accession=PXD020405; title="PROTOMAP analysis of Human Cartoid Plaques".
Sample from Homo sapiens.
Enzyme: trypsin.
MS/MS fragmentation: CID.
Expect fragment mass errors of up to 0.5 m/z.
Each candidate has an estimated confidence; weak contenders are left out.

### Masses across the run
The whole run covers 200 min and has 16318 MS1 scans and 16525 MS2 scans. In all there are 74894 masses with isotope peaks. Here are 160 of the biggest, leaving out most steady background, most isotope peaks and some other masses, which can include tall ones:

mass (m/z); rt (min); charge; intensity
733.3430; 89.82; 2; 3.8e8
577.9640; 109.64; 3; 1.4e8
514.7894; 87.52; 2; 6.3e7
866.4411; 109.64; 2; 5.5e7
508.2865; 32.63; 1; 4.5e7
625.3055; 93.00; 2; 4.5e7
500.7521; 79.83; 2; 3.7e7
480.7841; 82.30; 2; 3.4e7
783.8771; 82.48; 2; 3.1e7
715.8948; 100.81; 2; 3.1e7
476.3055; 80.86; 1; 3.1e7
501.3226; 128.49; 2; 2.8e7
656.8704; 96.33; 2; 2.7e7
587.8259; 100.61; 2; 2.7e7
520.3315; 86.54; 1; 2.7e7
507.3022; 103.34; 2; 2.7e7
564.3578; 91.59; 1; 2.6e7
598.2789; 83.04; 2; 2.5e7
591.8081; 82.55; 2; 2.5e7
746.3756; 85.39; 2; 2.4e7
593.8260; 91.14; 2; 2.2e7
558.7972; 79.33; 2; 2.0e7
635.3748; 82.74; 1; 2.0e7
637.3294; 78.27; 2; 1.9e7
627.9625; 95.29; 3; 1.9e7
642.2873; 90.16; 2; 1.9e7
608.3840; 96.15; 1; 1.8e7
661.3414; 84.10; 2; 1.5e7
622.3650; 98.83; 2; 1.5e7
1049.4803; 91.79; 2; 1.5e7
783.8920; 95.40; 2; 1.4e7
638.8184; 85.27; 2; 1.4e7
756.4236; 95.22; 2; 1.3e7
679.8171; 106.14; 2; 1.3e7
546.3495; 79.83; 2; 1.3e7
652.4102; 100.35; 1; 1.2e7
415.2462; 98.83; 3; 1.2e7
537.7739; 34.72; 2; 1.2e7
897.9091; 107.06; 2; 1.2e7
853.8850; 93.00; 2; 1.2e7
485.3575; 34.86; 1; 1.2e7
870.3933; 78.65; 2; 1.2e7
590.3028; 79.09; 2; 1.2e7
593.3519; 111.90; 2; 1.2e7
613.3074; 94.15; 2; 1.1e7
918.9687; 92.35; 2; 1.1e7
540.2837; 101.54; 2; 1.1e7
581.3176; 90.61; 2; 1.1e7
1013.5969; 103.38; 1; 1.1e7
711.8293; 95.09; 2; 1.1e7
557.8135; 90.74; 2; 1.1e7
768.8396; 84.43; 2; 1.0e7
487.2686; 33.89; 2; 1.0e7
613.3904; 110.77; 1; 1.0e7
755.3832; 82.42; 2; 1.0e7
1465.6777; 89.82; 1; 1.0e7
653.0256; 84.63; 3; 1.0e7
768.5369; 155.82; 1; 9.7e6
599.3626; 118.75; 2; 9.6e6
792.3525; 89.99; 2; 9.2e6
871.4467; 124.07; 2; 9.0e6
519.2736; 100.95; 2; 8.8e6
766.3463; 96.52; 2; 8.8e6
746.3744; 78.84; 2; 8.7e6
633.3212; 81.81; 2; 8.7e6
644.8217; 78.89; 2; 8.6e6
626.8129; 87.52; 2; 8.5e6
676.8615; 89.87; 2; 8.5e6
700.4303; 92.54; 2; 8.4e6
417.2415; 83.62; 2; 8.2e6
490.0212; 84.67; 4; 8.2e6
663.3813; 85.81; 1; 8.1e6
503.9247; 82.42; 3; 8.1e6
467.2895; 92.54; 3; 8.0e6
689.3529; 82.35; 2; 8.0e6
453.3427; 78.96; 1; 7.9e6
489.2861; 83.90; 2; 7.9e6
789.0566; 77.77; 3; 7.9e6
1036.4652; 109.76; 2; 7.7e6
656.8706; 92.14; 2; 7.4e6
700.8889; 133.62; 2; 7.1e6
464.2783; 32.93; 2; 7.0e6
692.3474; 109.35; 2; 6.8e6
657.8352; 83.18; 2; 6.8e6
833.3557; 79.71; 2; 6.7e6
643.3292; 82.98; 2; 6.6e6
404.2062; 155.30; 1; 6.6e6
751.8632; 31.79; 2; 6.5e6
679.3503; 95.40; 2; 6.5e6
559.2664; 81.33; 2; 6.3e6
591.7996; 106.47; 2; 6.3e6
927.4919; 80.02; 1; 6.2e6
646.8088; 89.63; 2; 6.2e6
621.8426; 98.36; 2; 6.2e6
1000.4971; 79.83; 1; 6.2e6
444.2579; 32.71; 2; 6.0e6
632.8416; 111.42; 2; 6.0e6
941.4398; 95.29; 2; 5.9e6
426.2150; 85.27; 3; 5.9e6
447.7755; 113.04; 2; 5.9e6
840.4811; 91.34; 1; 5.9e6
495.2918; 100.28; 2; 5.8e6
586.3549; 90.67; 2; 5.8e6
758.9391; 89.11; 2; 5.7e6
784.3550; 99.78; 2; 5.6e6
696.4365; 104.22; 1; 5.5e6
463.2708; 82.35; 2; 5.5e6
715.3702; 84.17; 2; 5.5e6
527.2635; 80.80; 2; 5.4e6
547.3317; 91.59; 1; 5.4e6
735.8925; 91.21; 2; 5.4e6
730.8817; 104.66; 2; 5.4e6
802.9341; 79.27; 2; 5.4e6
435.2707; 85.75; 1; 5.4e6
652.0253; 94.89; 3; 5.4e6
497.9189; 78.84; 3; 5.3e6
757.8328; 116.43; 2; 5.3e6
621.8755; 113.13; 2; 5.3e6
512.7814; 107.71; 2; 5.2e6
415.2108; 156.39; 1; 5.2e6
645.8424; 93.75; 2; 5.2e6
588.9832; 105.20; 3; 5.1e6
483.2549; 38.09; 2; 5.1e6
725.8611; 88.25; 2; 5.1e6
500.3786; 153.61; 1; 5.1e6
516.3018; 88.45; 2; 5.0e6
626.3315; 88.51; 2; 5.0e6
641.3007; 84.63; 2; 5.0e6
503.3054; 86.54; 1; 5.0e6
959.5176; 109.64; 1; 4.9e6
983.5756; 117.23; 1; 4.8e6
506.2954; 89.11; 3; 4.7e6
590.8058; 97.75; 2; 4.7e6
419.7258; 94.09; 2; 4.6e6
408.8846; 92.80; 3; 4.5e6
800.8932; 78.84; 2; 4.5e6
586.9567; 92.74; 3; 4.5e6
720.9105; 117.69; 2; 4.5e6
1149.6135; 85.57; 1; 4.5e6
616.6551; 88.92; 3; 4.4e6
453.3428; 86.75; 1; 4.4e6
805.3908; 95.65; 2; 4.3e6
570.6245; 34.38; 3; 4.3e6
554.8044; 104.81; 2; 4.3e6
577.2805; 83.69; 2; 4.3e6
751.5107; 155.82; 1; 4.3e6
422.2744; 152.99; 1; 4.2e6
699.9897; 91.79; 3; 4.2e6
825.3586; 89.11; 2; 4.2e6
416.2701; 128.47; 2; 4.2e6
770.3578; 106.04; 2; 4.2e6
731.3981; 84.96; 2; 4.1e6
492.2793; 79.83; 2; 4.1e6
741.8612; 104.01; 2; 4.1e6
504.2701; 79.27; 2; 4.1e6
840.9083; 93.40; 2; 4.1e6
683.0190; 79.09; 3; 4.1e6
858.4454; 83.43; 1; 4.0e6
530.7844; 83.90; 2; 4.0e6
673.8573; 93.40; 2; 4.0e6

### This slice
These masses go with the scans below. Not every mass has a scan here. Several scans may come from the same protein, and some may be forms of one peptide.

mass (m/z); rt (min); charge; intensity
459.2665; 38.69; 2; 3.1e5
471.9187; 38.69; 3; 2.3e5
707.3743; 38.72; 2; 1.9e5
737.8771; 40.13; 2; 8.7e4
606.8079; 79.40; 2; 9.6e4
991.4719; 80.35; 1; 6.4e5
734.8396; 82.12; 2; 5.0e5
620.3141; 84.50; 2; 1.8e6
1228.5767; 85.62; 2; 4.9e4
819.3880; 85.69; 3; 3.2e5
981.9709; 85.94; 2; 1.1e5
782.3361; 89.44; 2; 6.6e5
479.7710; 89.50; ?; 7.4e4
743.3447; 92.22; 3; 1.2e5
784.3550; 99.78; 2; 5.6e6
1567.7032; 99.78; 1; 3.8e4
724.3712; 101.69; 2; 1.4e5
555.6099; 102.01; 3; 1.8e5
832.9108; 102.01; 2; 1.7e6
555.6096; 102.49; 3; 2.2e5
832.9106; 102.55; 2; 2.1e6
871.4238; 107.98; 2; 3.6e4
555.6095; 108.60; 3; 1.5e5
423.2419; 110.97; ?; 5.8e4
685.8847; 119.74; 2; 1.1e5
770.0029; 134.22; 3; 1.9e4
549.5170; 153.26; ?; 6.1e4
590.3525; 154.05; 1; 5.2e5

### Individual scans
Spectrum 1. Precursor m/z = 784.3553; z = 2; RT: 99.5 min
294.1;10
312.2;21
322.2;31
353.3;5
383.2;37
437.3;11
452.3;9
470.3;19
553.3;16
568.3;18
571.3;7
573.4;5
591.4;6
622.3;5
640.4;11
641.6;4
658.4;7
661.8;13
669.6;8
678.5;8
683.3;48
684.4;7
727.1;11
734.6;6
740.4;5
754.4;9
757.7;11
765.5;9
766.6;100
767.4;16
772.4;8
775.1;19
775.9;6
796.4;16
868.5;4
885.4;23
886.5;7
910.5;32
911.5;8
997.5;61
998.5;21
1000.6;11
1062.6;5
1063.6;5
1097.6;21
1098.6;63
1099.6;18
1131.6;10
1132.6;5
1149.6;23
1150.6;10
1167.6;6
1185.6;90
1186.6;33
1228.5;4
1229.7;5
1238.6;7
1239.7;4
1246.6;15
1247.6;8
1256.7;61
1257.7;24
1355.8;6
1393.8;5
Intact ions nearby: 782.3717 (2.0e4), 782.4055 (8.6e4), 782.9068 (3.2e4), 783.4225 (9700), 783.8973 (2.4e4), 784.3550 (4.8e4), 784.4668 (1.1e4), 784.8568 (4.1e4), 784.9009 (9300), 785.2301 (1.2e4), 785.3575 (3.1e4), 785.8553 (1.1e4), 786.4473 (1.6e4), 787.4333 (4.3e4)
Peptide candidates:
  DPVASTSNLDMDFR	0.99
From: Phospholipid transfer protein (PLTP, P55058)
Peak annotations:
294.1,b3-H2O
312.2,b3
322.2,y2
383.2,b4
437.3,y3
452.3,b5-H2O
470.3,b5
553.3,b6-H2O
568.3,y4
571.3,b6
640.4,b7-H2O
658.4,b7
678.5,y12²⁺
683.3,y5
684.4,y5 13C
727.1,y13²⁺
754.4,b8-H2O
772.4,b8
796.4,y6
868.5,b9-NH3
885.4,b9
886.5,b9 13C
910.5,y7
911.5,y7 13C
997.5,y8
998.5,y8 13C
1000.6,b10
1098.6,y9
1099.6,y9 13C
1131.6,b11
1132.6,b11 13C
1167.6,y10-H2O
1185.6,y10
1186.6,y10 13C
1228.5,b12-H2O
1238.6,y11-H2O
1239.7,y11-H2O 13C
1246.6,b12
1247.6,b12 13C
1256.7,y11
1257.7,y11 13C
1355.8,y12
1393.8,b13

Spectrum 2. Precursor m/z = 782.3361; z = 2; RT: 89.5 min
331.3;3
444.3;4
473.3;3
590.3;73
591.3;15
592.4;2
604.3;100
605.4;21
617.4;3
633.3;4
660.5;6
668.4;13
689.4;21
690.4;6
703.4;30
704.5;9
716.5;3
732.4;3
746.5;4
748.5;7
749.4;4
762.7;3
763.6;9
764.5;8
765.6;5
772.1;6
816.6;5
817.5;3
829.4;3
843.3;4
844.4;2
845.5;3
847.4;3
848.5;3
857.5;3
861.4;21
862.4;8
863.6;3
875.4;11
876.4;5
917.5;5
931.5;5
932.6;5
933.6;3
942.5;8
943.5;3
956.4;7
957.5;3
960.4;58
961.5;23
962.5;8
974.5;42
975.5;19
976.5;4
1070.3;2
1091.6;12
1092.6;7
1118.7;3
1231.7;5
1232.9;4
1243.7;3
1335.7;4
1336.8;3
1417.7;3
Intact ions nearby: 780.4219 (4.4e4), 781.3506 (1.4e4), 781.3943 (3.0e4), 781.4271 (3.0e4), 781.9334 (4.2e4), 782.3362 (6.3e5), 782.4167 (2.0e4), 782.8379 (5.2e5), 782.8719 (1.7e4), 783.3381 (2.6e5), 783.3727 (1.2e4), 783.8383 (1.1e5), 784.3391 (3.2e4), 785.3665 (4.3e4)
Peptide candidates: unidentified

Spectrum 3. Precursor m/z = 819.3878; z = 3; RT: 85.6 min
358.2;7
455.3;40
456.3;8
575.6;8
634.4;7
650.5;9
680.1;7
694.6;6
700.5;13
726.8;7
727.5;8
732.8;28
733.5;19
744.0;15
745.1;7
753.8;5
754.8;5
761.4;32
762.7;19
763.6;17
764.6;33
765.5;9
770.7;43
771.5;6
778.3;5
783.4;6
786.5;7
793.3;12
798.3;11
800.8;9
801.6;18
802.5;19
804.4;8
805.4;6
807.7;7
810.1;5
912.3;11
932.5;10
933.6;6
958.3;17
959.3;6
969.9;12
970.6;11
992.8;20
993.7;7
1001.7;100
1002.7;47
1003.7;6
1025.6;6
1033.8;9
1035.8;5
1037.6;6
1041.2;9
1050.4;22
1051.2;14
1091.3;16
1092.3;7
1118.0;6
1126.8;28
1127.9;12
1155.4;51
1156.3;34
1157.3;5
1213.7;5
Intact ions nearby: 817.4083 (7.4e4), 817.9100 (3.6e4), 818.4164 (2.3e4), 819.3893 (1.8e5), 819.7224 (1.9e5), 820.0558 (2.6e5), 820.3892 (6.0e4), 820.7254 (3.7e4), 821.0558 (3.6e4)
Peptide candidates:
  GM(ox)ADQDGLKPTIDKPSEDSPPLE	0.99
From: Inter-alpha-trypsin inhibitor heavy chain H1 (ITIH1, P19827)
Peak annotations:
358.2,y3
455.3,y4
456.3,y4 13C
634.4,b6
680.1,b13²⁺
700.5,b20³⁺
732.8,b21³⁺
744.0,b14²⁺
762.7,y14²⁺
770.7,b22³⁺
783.4,b15-H2O²⁺
800.8,y22³⁺
804.4,b8
912.3,y17²⁺
932.5,b9
933.6,b9 13C
958.3,b18²⁺
969.9,y18²⁺
970.6,y9
1001.7,b19²⁺
1033.8,y19²⁺
1041.2,b20-H2O²⁺
1050.4,b20²⁺
1091.3,y20²⁺
1126.8,y21²⁺
1155.4,b22²⁺
1213.7,y11

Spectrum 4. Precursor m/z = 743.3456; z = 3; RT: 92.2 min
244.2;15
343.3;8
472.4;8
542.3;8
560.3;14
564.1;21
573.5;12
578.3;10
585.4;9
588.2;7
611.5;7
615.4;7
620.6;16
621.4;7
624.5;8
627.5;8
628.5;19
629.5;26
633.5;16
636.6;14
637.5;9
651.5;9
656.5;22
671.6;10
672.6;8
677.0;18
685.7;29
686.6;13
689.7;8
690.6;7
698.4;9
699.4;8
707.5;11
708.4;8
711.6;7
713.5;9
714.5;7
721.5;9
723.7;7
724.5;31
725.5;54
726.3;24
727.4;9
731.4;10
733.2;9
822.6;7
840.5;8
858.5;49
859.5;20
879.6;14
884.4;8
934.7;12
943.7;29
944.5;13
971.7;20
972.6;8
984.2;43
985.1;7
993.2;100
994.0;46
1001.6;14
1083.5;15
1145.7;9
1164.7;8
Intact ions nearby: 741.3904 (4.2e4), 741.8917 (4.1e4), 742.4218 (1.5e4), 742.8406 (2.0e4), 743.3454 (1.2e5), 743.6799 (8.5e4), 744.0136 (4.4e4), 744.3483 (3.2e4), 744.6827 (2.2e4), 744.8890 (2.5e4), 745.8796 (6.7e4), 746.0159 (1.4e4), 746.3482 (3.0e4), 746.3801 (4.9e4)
Peptide candidates:
  KC(cam)SYTEDAQC(pam)IDGTIEVPK	0.90
From: Beta-2-glycoprotein 1 (APOH, P02749)
Peak annotations:
244.2,y2
343.3,y3
472.4,y4
542.3,b9²⁺
573.5,y10²⁺
585.4,y5
629.5,b10²⁺
677.0,b11-H2O²⁺
721.5,y13-H2O²⁺
725.5,y7-H2O
726.3,y7-H2O 13C
822.6,b14²⁺
858.5,y8
859.5,y8 13C
884.4,b7
934.7,b16-H2O²⁺
943.7,b16²⁺
971.7,y9
972.6,y9 13C
984.2,b17-H2O²⁺
993.2,b17²⁺
1083.5,b9
1145.7,y10

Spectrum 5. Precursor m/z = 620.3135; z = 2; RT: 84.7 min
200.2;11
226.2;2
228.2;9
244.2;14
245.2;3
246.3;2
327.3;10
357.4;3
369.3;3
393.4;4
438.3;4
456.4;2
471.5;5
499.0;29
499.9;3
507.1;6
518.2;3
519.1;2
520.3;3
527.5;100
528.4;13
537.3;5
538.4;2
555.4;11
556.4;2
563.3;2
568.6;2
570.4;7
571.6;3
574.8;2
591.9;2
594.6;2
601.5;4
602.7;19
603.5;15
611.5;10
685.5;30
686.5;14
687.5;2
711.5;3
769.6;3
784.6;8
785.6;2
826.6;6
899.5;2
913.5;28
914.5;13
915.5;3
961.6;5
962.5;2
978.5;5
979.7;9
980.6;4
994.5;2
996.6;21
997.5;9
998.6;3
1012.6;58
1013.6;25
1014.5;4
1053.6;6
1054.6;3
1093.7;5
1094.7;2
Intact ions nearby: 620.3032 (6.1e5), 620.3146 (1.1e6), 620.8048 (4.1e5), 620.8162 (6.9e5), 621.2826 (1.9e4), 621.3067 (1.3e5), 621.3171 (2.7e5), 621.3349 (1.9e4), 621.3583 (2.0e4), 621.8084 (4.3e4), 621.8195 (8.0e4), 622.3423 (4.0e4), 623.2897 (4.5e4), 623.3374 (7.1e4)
Peptide candidates:
  GEGPDVDVNLPK	0.99
From: Neuroblast differentiation-associated protein AHNAK (AHNAK, Q09666)
Peak annotations:
244.2,b3 or y2
357.4,y3
438.3,b5-H2O
456.4,b5
471.5,y4
499.0,y9²⁺
527.5,y10²⁺
537.3,b6-H2O
538.4,b6-H2O 13C
555.4,b6
556.4,b6 13C
570.4,y5
571.6,y5 13C
591.9,y11²⁺
611.5,prec-H2O²⁺
685.5,y6
686.5,y6 13C
784.6,y7
785.6,y7 13C
899.5,y8
996.6,y9 or b10
1053.6,y10
1054.6,y10 13C
1093.7,b11
1094.7,b11 13C

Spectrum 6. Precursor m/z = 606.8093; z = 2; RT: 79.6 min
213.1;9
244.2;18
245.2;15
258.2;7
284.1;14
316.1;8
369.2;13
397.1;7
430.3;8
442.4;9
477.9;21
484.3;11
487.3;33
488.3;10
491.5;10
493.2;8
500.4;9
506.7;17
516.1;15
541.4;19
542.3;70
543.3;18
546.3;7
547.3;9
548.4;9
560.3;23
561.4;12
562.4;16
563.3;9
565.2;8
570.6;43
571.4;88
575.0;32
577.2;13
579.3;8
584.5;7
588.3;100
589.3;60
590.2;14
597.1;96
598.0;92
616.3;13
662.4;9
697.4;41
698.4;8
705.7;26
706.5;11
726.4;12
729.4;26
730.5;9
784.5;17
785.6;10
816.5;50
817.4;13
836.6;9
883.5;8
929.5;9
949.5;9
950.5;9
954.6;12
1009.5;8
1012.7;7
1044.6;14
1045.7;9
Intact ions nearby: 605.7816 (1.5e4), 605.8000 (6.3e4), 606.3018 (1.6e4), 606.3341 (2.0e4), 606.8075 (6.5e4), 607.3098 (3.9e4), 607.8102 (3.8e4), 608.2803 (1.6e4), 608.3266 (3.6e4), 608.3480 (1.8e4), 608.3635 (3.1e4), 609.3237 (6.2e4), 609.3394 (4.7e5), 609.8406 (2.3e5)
Peptide candidates:
  APDLSLEGPEGK	0.99
From: Neuroblast differentiation-associated protein AHNAK (AHNAK, Q09666)
Peak annotations:
284.1,b3
316.1,y3-NH3
369.2,a4
397.1,b4
430.3,y4
484.3,b5
487.3,y5
488.3,y5 13C
571.4,y11²⁺
579.3,b6-H2O
616.3,y6
726.4,b7
729.4,y7
730.5,y7 13C
816.5,y8
817.4,y8 13C
929.5,y9
1009.5,b10
1044.6,y10
1045.7,y10 13C

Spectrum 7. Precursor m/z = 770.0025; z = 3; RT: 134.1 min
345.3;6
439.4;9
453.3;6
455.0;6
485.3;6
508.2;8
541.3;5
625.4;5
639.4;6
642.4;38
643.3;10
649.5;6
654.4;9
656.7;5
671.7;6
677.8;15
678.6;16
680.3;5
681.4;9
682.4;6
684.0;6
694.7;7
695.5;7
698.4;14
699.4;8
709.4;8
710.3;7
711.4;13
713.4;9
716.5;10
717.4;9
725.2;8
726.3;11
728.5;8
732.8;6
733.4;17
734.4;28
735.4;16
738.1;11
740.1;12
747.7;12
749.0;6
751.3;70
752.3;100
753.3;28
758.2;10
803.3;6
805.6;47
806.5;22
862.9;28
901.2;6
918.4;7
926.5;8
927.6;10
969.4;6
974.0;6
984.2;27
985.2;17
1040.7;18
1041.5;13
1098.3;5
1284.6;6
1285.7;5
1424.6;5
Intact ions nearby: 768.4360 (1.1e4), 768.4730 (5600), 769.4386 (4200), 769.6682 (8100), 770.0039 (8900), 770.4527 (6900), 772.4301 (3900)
Peptide candidates: unidentified

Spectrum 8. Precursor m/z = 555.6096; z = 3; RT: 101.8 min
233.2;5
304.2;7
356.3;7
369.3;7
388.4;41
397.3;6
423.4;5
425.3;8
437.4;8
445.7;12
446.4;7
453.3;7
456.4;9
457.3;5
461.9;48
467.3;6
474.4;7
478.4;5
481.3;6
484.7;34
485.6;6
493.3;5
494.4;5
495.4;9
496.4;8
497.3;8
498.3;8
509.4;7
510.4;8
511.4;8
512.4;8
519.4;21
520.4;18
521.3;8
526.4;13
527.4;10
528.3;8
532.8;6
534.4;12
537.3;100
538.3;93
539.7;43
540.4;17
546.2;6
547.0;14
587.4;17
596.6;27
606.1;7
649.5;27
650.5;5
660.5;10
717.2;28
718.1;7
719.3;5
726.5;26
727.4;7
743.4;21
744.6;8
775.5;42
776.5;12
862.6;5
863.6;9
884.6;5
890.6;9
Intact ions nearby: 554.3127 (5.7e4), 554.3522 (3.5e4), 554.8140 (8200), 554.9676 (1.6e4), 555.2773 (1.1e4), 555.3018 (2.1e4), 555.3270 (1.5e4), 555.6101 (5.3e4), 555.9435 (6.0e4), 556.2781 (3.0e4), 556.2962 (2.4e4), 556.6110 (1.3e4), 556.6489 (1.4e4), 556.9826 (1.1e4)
Peptide candidates:
  TMLQIGVM(ox)PM(ox)LNER	0.99
From: Phospholipid transfer protein (PLTP, P55058)
Peak annotations:
233.2,b2
304.2,y2
388.4,y6²⁺
445.7,b8²⁺
461.9,y7²⁺
474.4,b4
494.4,b9²⁺
539.7,y9²⁺
587.4,b5
596.6,y10²⁺
660.5,y11²⁺
717.2,y12²⁺
743.4,b7
744.6,b7 13C
775.5,y6
776.5,y6 13C
890.6,b8

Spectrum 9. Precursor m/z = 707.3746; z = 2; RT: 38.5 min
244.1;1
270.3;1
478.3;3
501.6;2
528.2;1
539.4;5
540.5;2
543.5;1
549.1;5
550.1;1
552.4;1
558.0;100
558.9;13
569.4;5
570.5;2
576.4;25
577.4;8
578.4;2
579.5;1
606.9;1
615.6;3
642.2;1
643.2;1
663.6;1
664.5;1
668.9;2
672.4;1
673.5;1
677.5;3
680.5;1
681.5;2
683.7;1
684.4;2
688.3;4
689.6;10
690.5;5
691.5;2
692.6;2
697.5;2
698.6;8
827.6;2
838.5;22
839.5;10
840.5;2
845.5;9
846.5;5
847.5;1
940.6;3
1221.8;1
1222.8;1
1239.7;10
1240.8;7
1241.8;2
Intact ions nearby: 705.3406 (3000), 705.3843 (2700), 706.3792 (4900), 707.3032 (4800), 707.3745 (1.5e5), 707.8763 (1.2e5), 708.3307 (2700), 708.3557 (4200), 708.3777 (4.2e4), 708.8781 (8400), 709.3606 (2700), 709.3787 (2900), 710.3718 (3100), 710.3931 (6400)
Peptide candidates:
  PSDLRPGDVSSKR	0.99
From: Caldesmon (CALD1, Q05682)
Peak annotations:
549.1,y10-H2O²⁺
558.0,y10²⁺
569.4,b5
570.5,b5 13C
576.4,y5
577.4,y5 13C
615.6,y11²⁺
698.6,prec-H2O²⁺
838.5,b8
839.5,b8 13C
845.5,y8
846.5,y8 13C
1239.7,b12
1240.8,b12 13C

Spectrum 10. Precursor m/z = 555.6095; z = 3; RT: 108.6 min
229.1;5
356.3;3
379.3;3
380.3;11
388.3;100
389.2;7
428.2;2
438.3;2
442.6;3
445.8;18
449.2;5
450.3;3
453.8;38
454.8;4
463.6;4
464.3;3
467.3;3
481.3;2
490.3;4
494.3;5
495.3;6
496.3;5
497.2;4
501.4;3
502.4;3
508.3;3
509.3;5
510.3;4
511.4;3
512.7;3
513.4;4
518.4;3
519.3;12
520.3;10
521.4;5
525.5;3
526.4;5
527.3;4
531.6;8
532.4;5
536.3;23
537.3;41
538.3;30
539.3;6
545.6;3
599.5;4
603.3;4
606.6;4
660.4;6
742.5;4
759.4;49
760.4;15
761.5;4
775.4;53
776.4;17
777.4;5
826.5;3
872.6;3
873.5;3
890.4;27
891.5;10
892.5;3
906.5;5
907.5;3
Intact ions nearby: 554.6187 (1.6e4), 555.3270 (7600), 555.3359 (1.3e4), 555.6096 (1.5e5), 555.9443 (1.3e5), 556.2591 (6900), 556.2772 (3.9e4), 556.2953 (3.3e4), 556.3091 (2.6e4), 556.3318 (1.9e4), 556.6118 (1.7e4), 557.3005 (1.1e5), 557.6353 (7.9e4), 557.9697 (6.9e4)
The same precursor as scan 8, but 7 min later. A modification may sit on another residue here, which would move the fragments between the two sites. Recurring here: scan 8's b8, b8²⁺, y6 and y6²⁺.
Peptide candidates:
  TM(ox)LQIGVMPM(ox)LNER	0.90
From: Phospholipid transfer protein (PLTP, P55058)
Peak annotations:
380.3,b7²⁺
388.3,y6²⁺
445.8,b8²⁺
453.8,y7²⁺
490.3,b4
531.6,y9²⁺
603.3,b5
759.4,b7
760.4,b7 13C
775.4,y6
776.4,y6 13C
890.4,b8
891.5,b8 13C
906.5,y7
907.5,y7 13C

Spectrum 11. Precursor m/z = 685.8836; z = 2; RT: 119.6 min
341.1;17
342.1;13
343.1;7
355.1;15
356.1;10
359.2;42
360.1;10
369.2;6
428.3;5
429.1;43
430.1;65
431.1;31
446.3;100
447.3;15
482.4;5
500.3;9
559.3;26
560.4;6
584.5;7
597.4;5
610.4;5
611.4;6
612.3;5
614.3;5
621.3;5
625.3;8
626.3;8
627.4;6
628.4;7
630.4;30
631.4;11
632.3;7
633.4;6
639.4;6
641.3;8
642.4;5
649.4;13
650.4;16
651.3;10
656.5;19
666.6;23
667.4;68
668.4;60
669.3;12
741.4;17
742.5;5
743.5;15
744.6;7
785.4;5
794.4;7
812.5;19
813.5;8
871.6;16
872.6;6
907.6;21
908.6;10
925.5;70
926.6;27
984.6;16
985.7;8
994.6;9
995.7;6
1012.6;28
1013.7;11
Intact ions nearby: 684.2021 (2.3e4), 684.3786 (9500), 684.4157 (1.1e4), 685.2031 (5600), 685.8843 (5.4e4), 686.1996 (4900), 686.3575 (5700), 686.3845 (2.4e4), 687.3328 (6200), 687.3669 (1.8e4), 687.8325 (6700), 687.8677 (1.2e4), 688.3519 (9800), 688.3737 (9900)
Peptide candidates:
  N(deam)GTILQLAISPSR	0.99
From: Engulfment and cell motility protein 2 (ELMO2, Q96JJ3)
Peak annotations:
359.2,y3
360.1,y3 13C
369.2,b4-H2O
428.3,y4-H2O
446.3,y4
447.3,y4 13C
482.4,b5-H2O
500.3,b5
559.3,y5
560.4,y5 13C
610.4,b6-H2O
611.4,b6-NH3
628.4,b6
630.4,y6
631.4,y6 13C
741.4,b7
742.5,b7 13C
743.5,y7
744.6,y7 13C
794.4,b8-H2O
812.5,b8
813.5,b8 13C
871.6,y8
872.6,y8 13C
907.6,b9-H2O
925.5,b9
926.6,b9 13C
984.6,y9
985.7,y9 13C
994.6,b10-H2O
1012.6,b10
1013.7,b10 13C

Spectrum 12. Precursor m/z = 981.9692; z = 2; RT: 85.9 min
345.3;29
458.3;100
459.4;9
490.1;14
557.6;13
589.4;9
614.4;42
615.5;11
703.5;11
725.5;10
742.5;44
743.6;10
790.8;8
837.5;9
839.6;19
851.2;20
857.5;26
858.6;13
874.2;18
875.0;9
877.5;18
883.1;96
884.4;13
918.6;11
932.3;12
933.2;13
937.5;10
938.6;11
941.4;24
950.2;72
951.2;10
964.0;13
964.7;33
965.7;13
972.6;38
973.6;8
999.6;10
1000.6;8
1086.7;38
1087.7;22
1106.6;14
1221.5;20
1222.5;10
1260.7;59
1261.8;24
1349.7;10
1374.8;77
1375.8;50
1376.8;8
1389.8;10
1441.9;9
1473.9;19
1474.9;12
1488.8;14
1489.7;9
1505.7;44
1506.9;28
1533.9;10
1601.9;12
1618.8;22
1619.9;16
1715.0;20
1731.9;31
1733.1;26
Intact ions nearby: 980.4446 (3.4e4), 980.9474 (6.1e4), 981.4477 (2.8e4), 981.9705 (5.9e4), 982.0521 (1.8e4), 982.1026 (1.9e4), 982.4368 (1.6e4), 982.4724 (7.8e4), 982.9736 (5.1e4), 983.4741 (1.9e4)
Peptide candidates:
  VVSGM(ox)VNC(pam)NDDQGVLLGR	0.90
From: Protein-glutamine gamma-glutamyltransferase 2 (TGM2, P21980)
Peak annotations:
345.3,y3
458.3,y4
459.4,y4 13C
557.6,y5
589.4,b6
614.4,y6
615.5,y6 13C
703.5,b7
725.5,y7-NH3
742.5,y7
743.6,y7 13C
839.6,y15²⁺ or y8-H2O
857.5,y8
858.6,y8 13C
877.5,b8
883.1,y16²⁺
972.6,y9
973.6,y9 13C
1086.7,y10
1087.7,y10 13C
1106.6,b10
1221.5,b11
1222.5,b11 13C
1260.7,y11
1261.8,y11 13C
1349.7,b12
1374.8,y12
1375.8,y12 13C
1473.9,y13
1474.9,y13 13C
1505.7,b14
1506.9,b14 13C
1601.9,b15-NH3
1618.8,b15
1619.9,b15 13C
1731.9,b16
1733.1,b16 13C

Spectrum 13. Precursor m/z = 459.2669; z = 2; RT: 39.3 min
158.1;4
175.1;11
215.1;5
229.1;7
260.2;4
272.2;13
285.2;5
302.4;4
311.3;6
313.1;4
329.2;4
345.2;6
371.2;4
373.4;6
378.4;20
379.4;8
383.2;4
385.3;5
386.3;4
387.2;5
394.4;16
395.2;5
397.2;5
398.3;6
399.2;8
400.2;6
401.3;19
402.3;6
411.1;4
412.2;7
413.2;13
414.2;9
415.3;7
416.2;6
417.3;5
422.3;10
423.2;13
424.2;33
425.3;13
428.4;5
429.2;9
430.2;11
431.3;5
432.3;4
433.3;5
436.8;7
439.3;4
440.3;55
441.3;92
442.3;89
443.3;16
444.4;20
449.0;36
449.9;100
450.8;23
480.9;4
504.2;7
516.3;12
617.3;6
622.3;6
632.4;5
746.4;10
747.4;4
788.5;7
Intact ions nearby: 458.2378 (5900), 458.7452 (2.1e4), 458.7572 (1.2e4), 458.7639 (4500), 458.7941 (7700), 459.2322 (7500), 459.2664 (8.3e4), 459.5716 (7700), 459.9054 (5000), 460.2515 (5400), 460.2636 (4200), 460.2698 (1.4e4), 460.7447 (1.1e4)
Peptide candidates:
  EVGSTALLK	0.50
From: Cell surface glycoprotein MUC18 (MCAM, P43121), if the peptide is right
Peak annotations:
229.1,b2
260.2,y2
444.4,y4
449.9,prec-H2O²⁺
632.4,y6
788.5,y8

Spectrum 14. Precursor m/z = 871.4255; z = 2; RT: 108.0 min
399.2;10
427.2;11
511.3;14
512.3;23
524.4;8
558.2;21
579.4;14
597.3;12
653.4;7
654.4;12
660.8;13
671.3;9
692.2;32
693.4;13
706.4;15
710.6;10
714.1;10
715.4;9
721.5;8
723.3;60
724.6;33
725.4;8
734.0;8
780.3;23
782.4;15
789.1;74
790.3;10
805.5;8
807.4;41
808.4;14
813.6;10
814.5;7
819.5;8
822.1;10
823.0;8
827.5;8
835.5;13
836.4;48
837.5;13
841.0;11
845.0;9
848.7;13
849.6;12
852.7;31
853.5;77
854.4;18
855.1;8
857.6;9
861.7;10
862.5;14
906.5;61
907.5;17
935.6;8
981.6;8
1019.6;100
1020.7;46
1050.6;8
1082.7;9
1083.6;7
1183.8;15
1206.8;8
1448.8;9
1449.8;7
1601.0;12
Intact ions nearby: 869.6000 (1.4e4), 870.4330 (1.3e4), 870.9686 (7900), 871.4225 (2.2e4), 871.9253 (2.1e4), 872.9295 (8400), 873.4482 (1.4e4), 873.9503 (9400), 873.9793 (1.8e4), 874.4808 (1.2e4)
Peptide candidates:
  IYAC(cam)ALDQTGLLEM(ox)K	0.98
From: Protein transport protein Sec23A (SEC23A, Q15436) (or a close relative)
Peak annotations:
692.2,b6
693.4,b6 13C
706.4,y6
807.4,y7
808.4,y7 13C
862.5,prec-H2O²⁺
935.6,y8
1050.6,y9
1448.8,b13
1449.8,b13 13C

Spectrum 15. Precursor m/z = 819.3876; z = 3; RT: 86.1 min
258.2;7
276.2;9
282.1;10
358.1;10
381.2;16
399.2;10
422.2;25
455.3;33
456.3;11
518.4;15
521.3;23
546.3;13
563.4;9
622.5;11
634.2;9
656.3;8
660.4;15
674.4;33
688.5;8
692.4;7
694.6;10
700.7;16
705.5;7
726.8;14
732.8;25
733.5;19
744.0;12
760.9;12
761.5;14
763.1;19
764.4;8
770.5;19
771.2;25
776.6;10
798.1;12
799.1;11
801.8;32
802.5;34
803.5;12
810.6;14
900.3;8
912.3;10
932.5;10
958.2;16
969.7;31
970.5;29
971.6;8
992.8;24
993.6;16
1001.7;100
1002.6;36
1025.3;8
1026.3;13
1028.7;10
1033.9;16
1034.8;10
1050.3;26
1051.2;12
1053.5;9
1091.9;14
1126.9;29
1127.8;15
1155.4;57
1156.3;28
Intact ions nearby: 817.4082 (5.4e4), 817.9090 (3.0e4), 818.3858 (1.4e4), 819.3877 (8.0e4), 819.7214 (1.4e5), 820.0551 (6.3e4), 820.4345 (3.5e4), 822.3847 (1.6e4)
Same precursor as scan 3 and at about the same time. Shared peaks include scan 3's b22²⁺, y3, y4, y14²⁺, y17²⁺, y18²⁺, y19²⁺ and y21²⁺.
Peptide candidates:
  GM(ox)ADQDGLKPTIDKPSEDSPPLE	0.99
From: Inter-alpha-trypsin inhibitor heavy chain H1 (ITIH1, P19827)
Peak annotations:
258.2,b3-H2O
276.2,b3
358.1,y3
455.3,y4
456.3,y4 13C
622.5,b12²⁺
634.2,b6
705.5,y13-H2O²⁺
744.0,b14²⁺
763.1,y14²⁺
900.3,b17²⁺
912.3,y17²⁺
932.5,b9
958.2,b18²⁺
969.7,y18²⁺
1001.7,b19²⁺
1033.9,y19²⁺
1050.3,b20²⁺
1126.9,y21²⁺
1155.4,b22²⁺

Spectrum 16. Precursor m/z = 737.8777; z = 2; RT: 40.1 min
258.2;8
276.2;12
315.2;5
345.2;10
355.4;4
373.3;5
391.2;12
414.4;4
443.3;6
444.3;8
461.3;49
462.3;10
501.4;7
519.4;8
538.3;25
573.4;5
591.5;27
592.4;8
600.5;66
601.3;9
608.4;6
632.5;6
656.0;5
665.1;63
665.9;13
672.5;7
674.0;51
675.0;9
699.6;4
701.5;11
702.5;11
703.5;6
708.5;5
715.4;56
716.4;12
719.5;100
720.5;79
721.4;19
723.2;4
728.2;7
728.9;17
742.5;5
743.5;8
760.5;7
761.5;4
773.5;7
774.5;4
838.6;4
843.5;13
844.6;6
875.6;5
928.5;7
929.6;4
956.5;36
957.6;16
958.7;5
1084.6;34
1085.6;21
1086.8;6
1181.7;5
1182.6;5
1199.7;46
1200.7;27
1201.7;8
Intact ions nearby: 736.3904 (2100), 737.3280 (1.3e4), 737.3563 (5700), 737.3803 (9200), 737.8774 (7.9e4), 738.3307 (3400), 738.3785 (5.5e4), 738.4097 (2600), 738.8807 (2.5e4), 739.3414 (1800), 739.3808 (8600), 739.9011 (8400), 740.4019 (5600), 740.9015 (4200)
Peptide candidates:
  RGSIGEN(deam)QIKDEK	0.98
From: a variant or close relative of Caldesmon (CALD1, Q05682)
Peak annotations:
258.2,y2-H2O
276.2,y2
373.3,y3-H2O
391.2,y3
414.4,b4
443.3,a5
501.4,y4-H2O
519.4,y4
600.5,b6 or b11²⁺
632.5,y5
665.1,b12²⁺
715.4,b7
716.4,b7 13C
728.9,prec-H2O²⁺
742.5,y6-H2O
743.5,y6-NH3
760.5,y6
761.5,y6 13C
843.5,b8
844.6,b8 13C
875.6,y7
928.5,a9
956.5,b9
957.6,b9 13C
1084.6,b10
1085.6,b10 13C
1181.7,b11-H2O
1199.7,b11
1200.7,b11 13C

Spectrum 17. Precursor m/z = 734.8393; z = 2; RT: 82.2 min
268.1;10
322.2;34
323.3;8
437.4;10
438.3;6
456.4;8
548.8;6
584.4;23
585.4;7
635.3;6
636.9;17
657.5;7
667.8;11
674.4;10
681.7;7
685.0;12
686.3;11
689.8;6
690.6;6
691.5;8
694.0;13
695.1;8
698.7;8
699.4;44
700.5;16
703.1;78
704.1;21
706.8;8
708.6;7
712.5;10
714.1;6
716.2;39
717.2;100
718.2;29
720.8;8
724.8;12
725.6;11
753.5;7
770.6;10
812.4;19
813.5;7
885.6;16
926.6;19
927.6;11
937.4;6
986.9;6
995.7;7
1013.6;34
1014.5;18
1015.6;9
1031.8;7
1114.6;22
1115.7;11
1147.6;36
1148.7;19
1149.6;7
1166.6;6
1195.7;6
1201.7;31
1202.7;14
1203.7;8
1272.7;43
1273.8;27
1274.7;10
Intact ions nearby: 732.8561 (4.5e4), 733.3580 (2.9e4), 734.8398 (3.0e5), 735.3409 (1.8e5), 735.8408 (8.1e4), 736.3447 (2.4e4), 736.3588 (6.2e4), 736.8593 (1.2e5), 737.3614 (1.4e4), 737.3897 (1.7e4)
Against scan 1, this peptide measures about 99.03 Da lighter. Shared peaks include scan 1's y2 and y3. Shifted by that mass: that scan's b12 to 1147.6 (b11 here), y5 to 584.4 (y4 here).
Peptide candidates:
  PVASTSNLDM(ox)DFR	0.99
From: Phospholipid transfer protein (PLTP, P55058)
Peak annotations:
322.2,y2
437.4,y3
456.4,b5
584.4,y4
585.4,y4 13C
636.9,y11²⁺
657.5,b7
699.4,y5
700.5,y5 13C
753.5,b8-NH3
770.6,b8
812.4,y6
813.5,y6 13C
885.6,b9
926.6,y7
927.6,y7 13C
995.7,y8-H2O
1013.6,y8
1114.6,y9
1115.7,y9 13C
1147.6,b11
1148.7,b11 13C
1201.7,y10
1202.7,y10 13C
1272.7,y11
1273.8,y11 13C

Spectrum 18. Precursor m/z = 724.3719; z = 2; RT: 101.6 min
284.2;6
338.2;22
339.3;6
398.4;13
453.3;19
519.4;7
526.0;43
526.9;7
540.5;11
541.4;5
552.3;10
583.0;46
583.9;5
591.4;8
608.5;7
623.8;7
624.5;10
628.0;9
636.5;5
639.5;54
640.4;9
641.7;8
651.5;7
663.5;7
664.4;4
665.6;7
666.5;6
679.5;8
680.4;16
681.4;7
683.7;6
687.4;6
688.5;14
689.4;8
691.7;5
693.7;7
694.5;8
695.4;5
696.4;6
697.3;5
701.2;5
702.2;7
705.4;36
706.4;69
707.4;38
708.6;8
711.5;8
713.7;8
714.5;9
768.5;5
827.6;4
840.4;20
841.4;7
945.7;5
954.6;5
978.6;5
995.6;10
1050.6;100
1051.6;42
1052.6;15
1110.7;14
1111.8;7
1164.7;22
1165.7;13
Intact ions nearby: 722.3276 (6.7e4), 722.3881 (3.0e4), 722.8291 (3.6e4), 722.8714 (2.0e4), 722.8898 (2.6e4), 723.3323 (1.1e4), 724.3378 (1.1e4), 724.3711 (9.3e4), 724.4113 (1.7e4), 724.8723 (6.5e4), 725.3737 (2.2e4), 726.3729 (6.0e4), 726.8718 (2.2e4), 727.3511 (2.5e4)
Peptide candidates:
  AVLNPLC(cam)QVDYR	0.99
From: Protein transport protein Sec23A (SEC23A, Q15436) (or a close relative)
Peak annotations:
284.2,b3
338.2,y2
398.4,b4
453.3,y3
526.0,y8²⁺
552.3,y4
583.0,y9²⁺
591.4,b6-NH3
608.5,b6
639.5,y10²⁺
680.4,y5
681.4,y5 13C
768.5,b7
840.4,y6
841.4,y6 13C
978.6,b9-NH3
995.6,b9
1050.6,y8
1051.6,y8 13C
1110.7,b10
1111.8,b10 13C
1164.7,y9
1165.7,y9 13C

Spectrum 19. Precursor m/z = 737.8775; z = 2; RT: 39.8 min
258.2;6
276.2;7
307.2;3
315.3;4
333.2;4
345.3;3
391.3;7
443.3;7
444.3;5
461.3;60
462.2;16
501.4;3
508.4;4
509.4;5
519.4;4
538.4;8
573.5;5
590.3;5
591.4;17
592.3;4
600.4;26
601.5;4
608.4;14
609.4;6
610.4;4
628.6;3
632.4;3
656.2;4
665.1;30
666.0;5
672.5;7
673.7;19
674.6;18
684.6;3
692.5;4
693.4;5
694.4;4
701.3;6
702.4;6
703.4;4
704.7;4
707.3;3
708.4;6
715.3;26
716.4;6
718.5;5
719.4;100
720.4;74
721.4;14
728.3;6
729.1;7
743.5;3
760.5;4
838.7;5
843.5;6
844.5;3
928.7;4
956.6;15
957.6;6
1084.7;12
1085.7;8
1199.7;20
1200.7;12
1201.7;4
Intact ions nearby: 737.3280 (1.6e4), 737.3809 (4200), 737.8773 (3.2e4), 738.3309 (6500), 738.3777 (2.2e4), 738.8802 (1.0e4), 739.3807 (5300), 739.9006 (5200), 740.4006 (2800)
The same precursor as scan 16 and at about the same time. The peaks in common include scan 16's b10, b11, b12²⁺, y2, y3, y4, y5 and y6.
Peptide candidates:
  RGSIGEN(deam)QIKDEK	0.85
From: a variant or close relative of Caldesmon (CALD1, Q05682)
Peak annotations:
258.2,y2-H2O
276.2,y2
391.3,y3
443.3,a5
501.4,y4-H2O
519.4,y4
591.4,b11-H2O²⁺
600.4,b6
601.5,b6 13C
632.4,y5
665.1,b12²⁺
715.3,b7
716.4,b7 13C
729.1,prec-H2O²⁺
743.5,y6-NH3
760.5,y6
843.5,b8
844.5,b8 13C
956.6,b9
957.6,b9 13C
1084.7,b10
1085.7,b10 13C
1199.7,b11
1200.7,b11 13C

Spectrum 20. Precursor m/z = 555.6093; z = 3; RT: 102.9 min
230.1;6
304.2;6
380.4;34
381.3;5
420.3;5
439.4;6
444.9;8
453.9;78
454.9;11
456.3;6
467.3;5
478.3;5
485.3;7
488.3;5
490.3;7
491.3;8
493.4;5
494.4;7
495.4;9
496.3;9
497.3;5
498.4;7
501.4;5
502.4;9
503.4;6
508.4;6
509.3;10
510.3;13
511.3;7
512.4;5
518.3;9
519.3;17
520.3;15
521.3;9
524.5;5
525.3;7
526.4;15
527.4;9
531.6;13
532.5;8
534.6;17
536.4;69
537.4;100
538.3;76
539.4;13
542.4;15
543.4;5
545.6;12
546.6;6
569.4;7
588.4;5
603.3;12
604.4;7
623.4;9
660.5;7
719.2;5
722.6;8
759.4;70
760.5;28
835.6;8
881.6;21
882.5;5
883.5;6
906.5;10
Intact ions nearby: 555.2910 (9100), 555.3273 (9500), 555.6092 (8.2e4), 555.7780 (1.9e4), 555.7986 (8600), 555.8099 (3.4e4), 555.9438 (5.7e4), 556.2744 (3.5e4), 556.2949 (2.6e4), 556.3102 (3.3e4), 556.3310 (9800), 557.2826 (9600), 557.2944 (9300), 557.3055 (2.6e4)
The same precursor as scan 10, but 6 min earlier. A modification may sit on another residue here, which would move the fragments between the two sites. Recurring here: scan 10's b4, b5, b7²⁺ and y9²⁺.
Peptide candidates:
  TM(ox)LQIGVM(ox)PMLNER	0.90
  TM(ox)LQIGVMPM(ox)LNER	0.05
From: Phospholipid transfer protein (PLTP, P55058)
Peak annotations for the first candidate:
304.2,y2
380.4,b7²⁺
444.9,b8-H2O²⁺ or y7-H2O²⁺
453.9,y7²⁺ or b8²⁺
490.3,b4
502.4,b9²⁺
531.6,y9²⁺
588.4,y10²⁺
603.3,b5
660.5,b6
759.4,y6
760.5,y6 13C
906.5,y7 or b8

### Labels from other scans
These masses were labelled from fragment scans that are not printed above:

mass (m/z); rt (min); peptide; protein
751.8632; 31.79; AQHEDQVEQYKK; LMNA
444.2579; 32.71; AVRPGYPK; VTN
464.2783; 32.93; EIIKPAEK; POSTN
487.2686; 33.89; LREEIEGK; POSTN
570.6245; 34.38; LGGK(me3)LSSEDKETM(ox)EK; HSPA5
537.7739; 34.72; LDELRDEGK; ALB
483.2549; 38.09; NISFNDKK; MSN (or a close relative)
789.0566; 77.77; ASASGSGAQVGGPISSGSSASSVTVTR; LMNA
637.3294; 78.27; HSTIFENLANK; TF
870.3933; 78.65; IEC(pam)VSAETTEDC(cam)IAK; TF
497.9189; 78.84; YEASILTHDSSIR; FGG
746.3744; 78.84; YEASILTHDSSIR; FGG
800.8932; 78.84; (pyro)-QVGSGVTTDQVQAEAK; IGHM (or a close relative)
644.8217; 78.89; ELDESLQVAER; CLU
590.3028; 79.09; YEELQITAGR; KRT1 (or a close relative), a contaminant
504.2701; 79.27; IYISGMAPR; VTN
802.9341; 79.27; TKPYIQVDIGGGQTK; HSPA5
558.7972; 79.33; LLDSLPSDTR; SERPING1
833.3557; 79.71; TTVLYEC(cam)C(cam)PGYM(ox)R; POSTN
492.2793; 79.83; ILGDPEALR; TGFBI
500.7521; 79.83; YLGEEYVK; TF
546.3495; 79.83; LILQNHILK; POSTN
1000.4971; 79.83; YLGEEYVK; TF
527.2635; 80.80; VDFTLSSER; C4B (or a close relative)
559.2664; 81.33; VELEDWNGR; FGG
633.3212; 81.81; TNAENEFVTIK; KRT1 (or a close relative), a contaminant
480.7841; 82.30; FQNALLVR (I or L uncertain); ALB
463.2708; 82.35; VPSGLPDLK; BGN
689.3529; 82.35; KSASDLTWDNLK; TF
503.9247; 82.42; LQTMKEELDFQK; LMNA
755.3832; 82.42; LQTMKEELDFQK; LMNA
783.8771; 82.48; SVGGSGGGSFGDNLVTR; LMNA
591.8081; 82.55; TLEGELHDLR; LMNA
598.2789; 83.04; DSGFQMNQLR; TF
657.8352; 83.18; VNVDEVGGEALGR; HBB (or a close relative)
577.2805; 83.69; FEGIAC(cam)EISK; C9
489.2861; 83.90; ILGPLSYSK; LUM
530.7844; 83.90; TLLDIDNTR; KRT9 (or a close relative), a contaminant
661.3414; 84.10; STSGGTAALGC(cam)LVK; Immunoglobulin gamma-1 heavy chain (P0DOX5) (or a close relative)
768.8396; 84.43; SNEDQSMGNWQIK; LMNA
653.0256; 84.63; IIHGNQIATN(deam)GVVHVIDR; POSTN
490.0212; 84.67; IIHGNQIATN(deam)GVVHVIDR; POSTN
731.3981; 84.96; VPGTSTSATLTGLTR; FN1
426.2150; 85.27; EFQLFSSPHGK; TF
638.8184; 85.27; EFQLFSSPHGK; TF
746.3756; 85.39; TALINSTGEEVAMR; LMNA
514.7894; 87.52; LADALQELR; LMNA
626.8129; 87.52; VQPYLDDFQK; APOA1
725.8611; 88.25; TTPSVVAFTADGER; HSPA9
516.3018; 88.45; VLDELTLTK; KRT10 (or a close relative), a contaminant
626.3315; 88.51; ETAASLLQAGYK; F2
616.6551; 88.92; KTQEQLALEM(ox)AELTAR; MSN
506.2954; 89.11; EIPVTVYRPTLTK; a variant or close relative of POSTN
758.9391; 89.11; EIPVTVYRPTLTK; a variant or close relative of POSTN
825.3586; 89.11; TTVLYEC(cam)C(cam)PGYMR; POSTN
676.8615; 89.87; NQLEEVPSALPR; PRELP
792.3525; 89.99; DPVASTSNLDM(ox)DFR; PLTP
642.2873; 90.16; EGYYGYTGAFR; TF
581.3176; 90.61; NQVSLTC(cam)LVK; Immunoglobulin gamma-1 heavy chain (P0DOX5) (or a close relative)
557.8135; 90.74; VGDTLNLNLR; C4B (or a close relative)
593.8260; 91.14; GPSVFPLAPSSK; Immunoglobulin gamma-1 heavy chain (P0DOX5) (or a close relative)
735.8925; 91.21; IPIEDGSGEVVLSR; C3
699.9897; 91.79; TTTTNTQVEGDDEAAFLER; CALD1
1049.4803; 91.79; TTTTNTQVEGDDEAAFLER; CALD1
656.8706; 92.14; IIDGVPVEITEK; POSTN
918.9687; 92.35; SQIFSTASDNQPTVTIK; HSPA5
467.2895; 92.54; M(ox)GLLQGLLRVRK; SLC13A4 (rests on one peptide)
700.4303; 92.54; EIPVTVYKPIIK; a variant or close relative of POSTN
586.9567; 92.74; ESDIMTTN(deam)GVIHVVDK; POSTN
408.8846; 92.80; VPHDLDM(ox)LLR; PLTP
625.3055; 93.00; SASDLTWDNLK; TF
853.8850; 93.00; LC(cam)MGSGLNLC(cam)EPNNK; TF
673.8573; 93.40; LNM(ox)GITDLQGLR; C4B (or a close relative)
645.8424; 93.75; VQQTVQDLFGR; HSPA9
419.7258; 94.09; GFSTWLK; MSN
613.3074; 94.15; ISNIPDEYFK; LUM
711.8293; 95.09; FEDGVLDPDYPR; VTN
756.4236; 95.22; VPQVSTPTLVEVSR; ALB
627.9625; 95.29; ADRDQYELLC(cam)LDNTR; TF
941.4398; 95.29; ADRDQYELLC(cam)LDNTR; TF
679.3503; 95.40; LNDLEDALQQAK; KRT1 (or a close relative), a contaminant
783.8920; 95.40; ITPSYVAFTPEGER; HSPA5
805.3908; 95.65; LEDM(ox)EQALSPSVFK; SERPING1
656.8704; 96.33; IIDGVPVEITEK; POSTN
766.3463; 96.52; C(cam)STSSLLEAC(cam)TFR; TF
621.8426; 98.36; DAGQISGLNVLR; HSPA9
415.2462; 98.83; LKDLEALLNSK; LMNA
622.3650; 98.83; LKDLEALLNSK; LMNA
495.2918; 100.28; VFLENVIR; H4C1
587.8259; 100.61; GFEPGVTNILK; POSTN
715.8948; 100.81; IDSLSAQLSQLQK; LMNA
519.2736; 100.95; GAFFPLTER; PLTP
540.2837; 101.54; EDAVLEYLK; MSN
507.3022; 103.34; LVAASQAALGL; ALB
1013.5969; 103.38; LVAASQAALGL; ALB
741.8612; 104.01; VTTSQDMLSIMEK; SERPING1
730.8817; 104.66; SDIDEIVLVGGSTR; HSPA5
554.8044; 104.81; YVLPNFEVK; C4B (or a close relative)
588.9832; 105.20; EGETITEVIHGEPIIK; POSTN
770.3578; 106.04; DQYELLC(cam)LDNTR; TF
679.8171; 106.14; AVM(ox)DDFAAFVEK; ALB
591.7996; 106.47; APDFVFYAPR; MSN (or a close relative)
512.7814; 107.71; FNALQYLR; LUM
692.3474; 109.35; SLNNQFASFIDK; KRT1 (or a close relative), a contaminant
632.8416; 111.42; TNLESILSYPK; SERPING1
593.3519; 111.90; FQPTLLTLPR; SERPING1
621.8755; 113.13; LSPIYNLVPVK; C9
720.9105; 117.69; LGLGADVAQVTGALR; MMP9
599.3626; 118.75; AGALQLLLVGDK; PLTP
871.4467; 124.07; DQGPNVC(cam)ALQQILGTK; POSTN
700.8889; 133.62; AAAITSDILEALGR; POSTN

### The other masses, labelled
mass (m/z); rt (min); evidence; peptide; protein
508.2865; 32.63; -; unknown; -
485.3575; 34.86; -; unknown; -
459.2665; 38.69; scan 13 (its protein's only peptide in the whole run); EVGSTALLK (uncertain); MCAM, if the peptide is right (rests on one peptide)
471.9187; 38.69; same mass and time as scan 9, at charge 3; PSDLRPGDVSSKR; CALD1
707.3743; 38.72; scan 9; PSDLRPGDVSSKR; CALD1
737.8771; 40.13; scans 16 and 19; RGSIGEN(deam)QIKDEK; a variant or close relative of CALD1
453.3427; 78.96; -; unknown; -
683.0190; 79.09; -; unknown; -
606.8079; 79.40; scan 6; APDLSLEGPEGK; AHNAK
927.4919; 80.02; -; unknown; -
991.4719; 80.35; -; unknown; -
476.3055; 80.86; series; probably an ethoxylated polymer, one of a series with steps of C2H4O; -
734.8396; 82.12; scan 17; PVASTSNLDM(ox)DFR; PLTP
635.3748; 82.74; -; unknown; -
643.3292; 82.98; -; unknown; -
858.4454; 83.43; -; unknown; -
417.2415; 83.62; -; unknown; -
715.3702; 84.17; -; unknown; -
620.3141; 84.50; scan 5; GEGPDVDVNLPK; AHNAK
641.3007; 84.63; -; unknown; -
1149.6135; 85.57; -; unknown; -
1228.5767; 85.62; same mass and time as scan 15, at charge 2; GM(ox)ADQDGLKPTIDKPSEDSPPLE; ITIH1
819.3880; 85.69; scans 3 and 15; GM(ox)ADQDGLKPTIDKPSEDSPPLE; ITIH1
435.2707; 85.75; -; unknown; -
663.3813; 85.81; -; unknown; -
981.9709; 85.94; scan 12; VVSGM(ox)VNC(pam)NDDQGVLLGR; TGM2
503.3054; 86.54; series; probably an ethoxylated polymer, one of a series with steps of C2H4O; -
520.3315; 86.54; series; probably an ethoxylated polymer, one of a series with steps of C2H4O; -
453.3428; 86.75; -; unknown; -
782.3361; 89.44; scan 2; unknown; -
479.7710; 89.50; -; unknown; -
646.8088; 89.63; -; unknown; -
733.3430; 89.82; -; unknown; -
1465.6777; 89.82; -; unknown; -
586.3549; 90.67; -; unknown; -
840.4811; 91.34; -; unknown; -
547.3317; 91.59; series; probably an ethoxylated polymer, one of a series with steps of C2H4O; -
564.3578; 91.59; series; probably an ethoxylated polymer, one of a series with steps of C2H4O; -
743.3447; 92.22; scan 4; KC(cam)SYTEDAQC(pam)IDGTIEVPK; APOH
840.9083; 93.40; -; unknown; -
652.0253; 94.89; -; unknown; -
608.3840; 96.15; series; probably an ethoxylated polymer, one of a series with steps of C2H4O; -
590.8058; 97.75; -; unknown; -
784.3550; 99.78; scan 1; DPVASTSNLDMDFR; PLTP
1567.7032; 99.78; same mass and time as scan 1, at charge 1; DPVASTSNLDMDFR; PLTP
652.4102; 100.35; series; probably an ethoxylated polymer, one of a series with steps of C2H4O; -
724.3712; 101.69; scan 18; AVLNPLC(cam)QVDYR; SEC23A (or a close relative)
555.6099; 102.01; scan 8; TMLQIGVM(ox)PM(ox)LNER; PLTP
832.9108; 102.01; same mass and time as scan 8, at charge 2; TMLQIGVM(ox)PM(ox)LNER; PLTP
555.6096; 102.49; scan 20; TM(ox)LQIGVM(ox)PMLNER (site uncertain); PLTP
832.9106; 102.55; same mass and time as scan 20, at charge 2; TM(ox)LQIGVM(ox)PMLNER (site uncertain); PLTP
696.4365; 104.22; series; probably an ethoxylated polymer, one of a series with steps of C2H4O; -
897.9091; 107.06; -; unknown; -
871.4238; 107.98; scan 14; IYAC(cam)ALDQTGLLEM(ox)K; SEC23A (or a close relative)
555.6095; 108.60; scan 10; TM(ox)LQIGVMPM(ox)LNER; PLTP
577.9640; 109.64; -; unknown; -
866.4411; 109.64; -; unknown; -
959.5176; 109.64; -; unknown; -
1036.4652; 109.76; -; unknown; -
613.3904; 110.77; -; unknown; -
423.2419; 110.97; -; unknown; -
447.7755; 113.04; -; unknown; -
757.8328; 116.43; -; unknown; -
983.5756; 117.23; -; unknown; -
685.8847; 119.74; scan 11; N(deam)GTILQLAISPSR; ELMO2
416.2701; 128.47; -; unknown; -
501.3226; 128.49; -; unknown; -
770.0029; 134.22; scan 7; unknown; -
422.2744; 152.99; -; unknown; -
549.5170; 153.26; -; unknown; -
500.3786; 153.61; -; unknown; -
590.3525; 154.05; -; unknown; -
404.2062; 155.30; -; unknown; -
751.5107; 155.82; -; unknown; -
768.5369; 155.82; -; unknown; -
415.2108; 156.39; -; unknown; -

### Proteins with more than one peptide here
- Scans 1, 8, 10, 17 and 20: 3 peptides of Phospholipid transfer protein (PLTP, P55058). These scans cover residues 222-235 and 416-429 of its 493 residues.
- Scans 5 and 6: 2 peptides of Neuroblast differentiation-associated protein AHNAK (AHNAK, Q09666). These scans cover residues 1038-1049 and 2781-2792 of its 5890 residues.
- Scans 9, 16 and 19: 2 peptides of Caldesmon (CALD1, Q05682) or of its close relatives.
- Scans 14 and 18: 2 peptides of Protein transport protein Sec23A (SEC23A, Q15436). These scans cover residues 68-79 and 347-361 of its 765 residues. Each could also come from a close relative.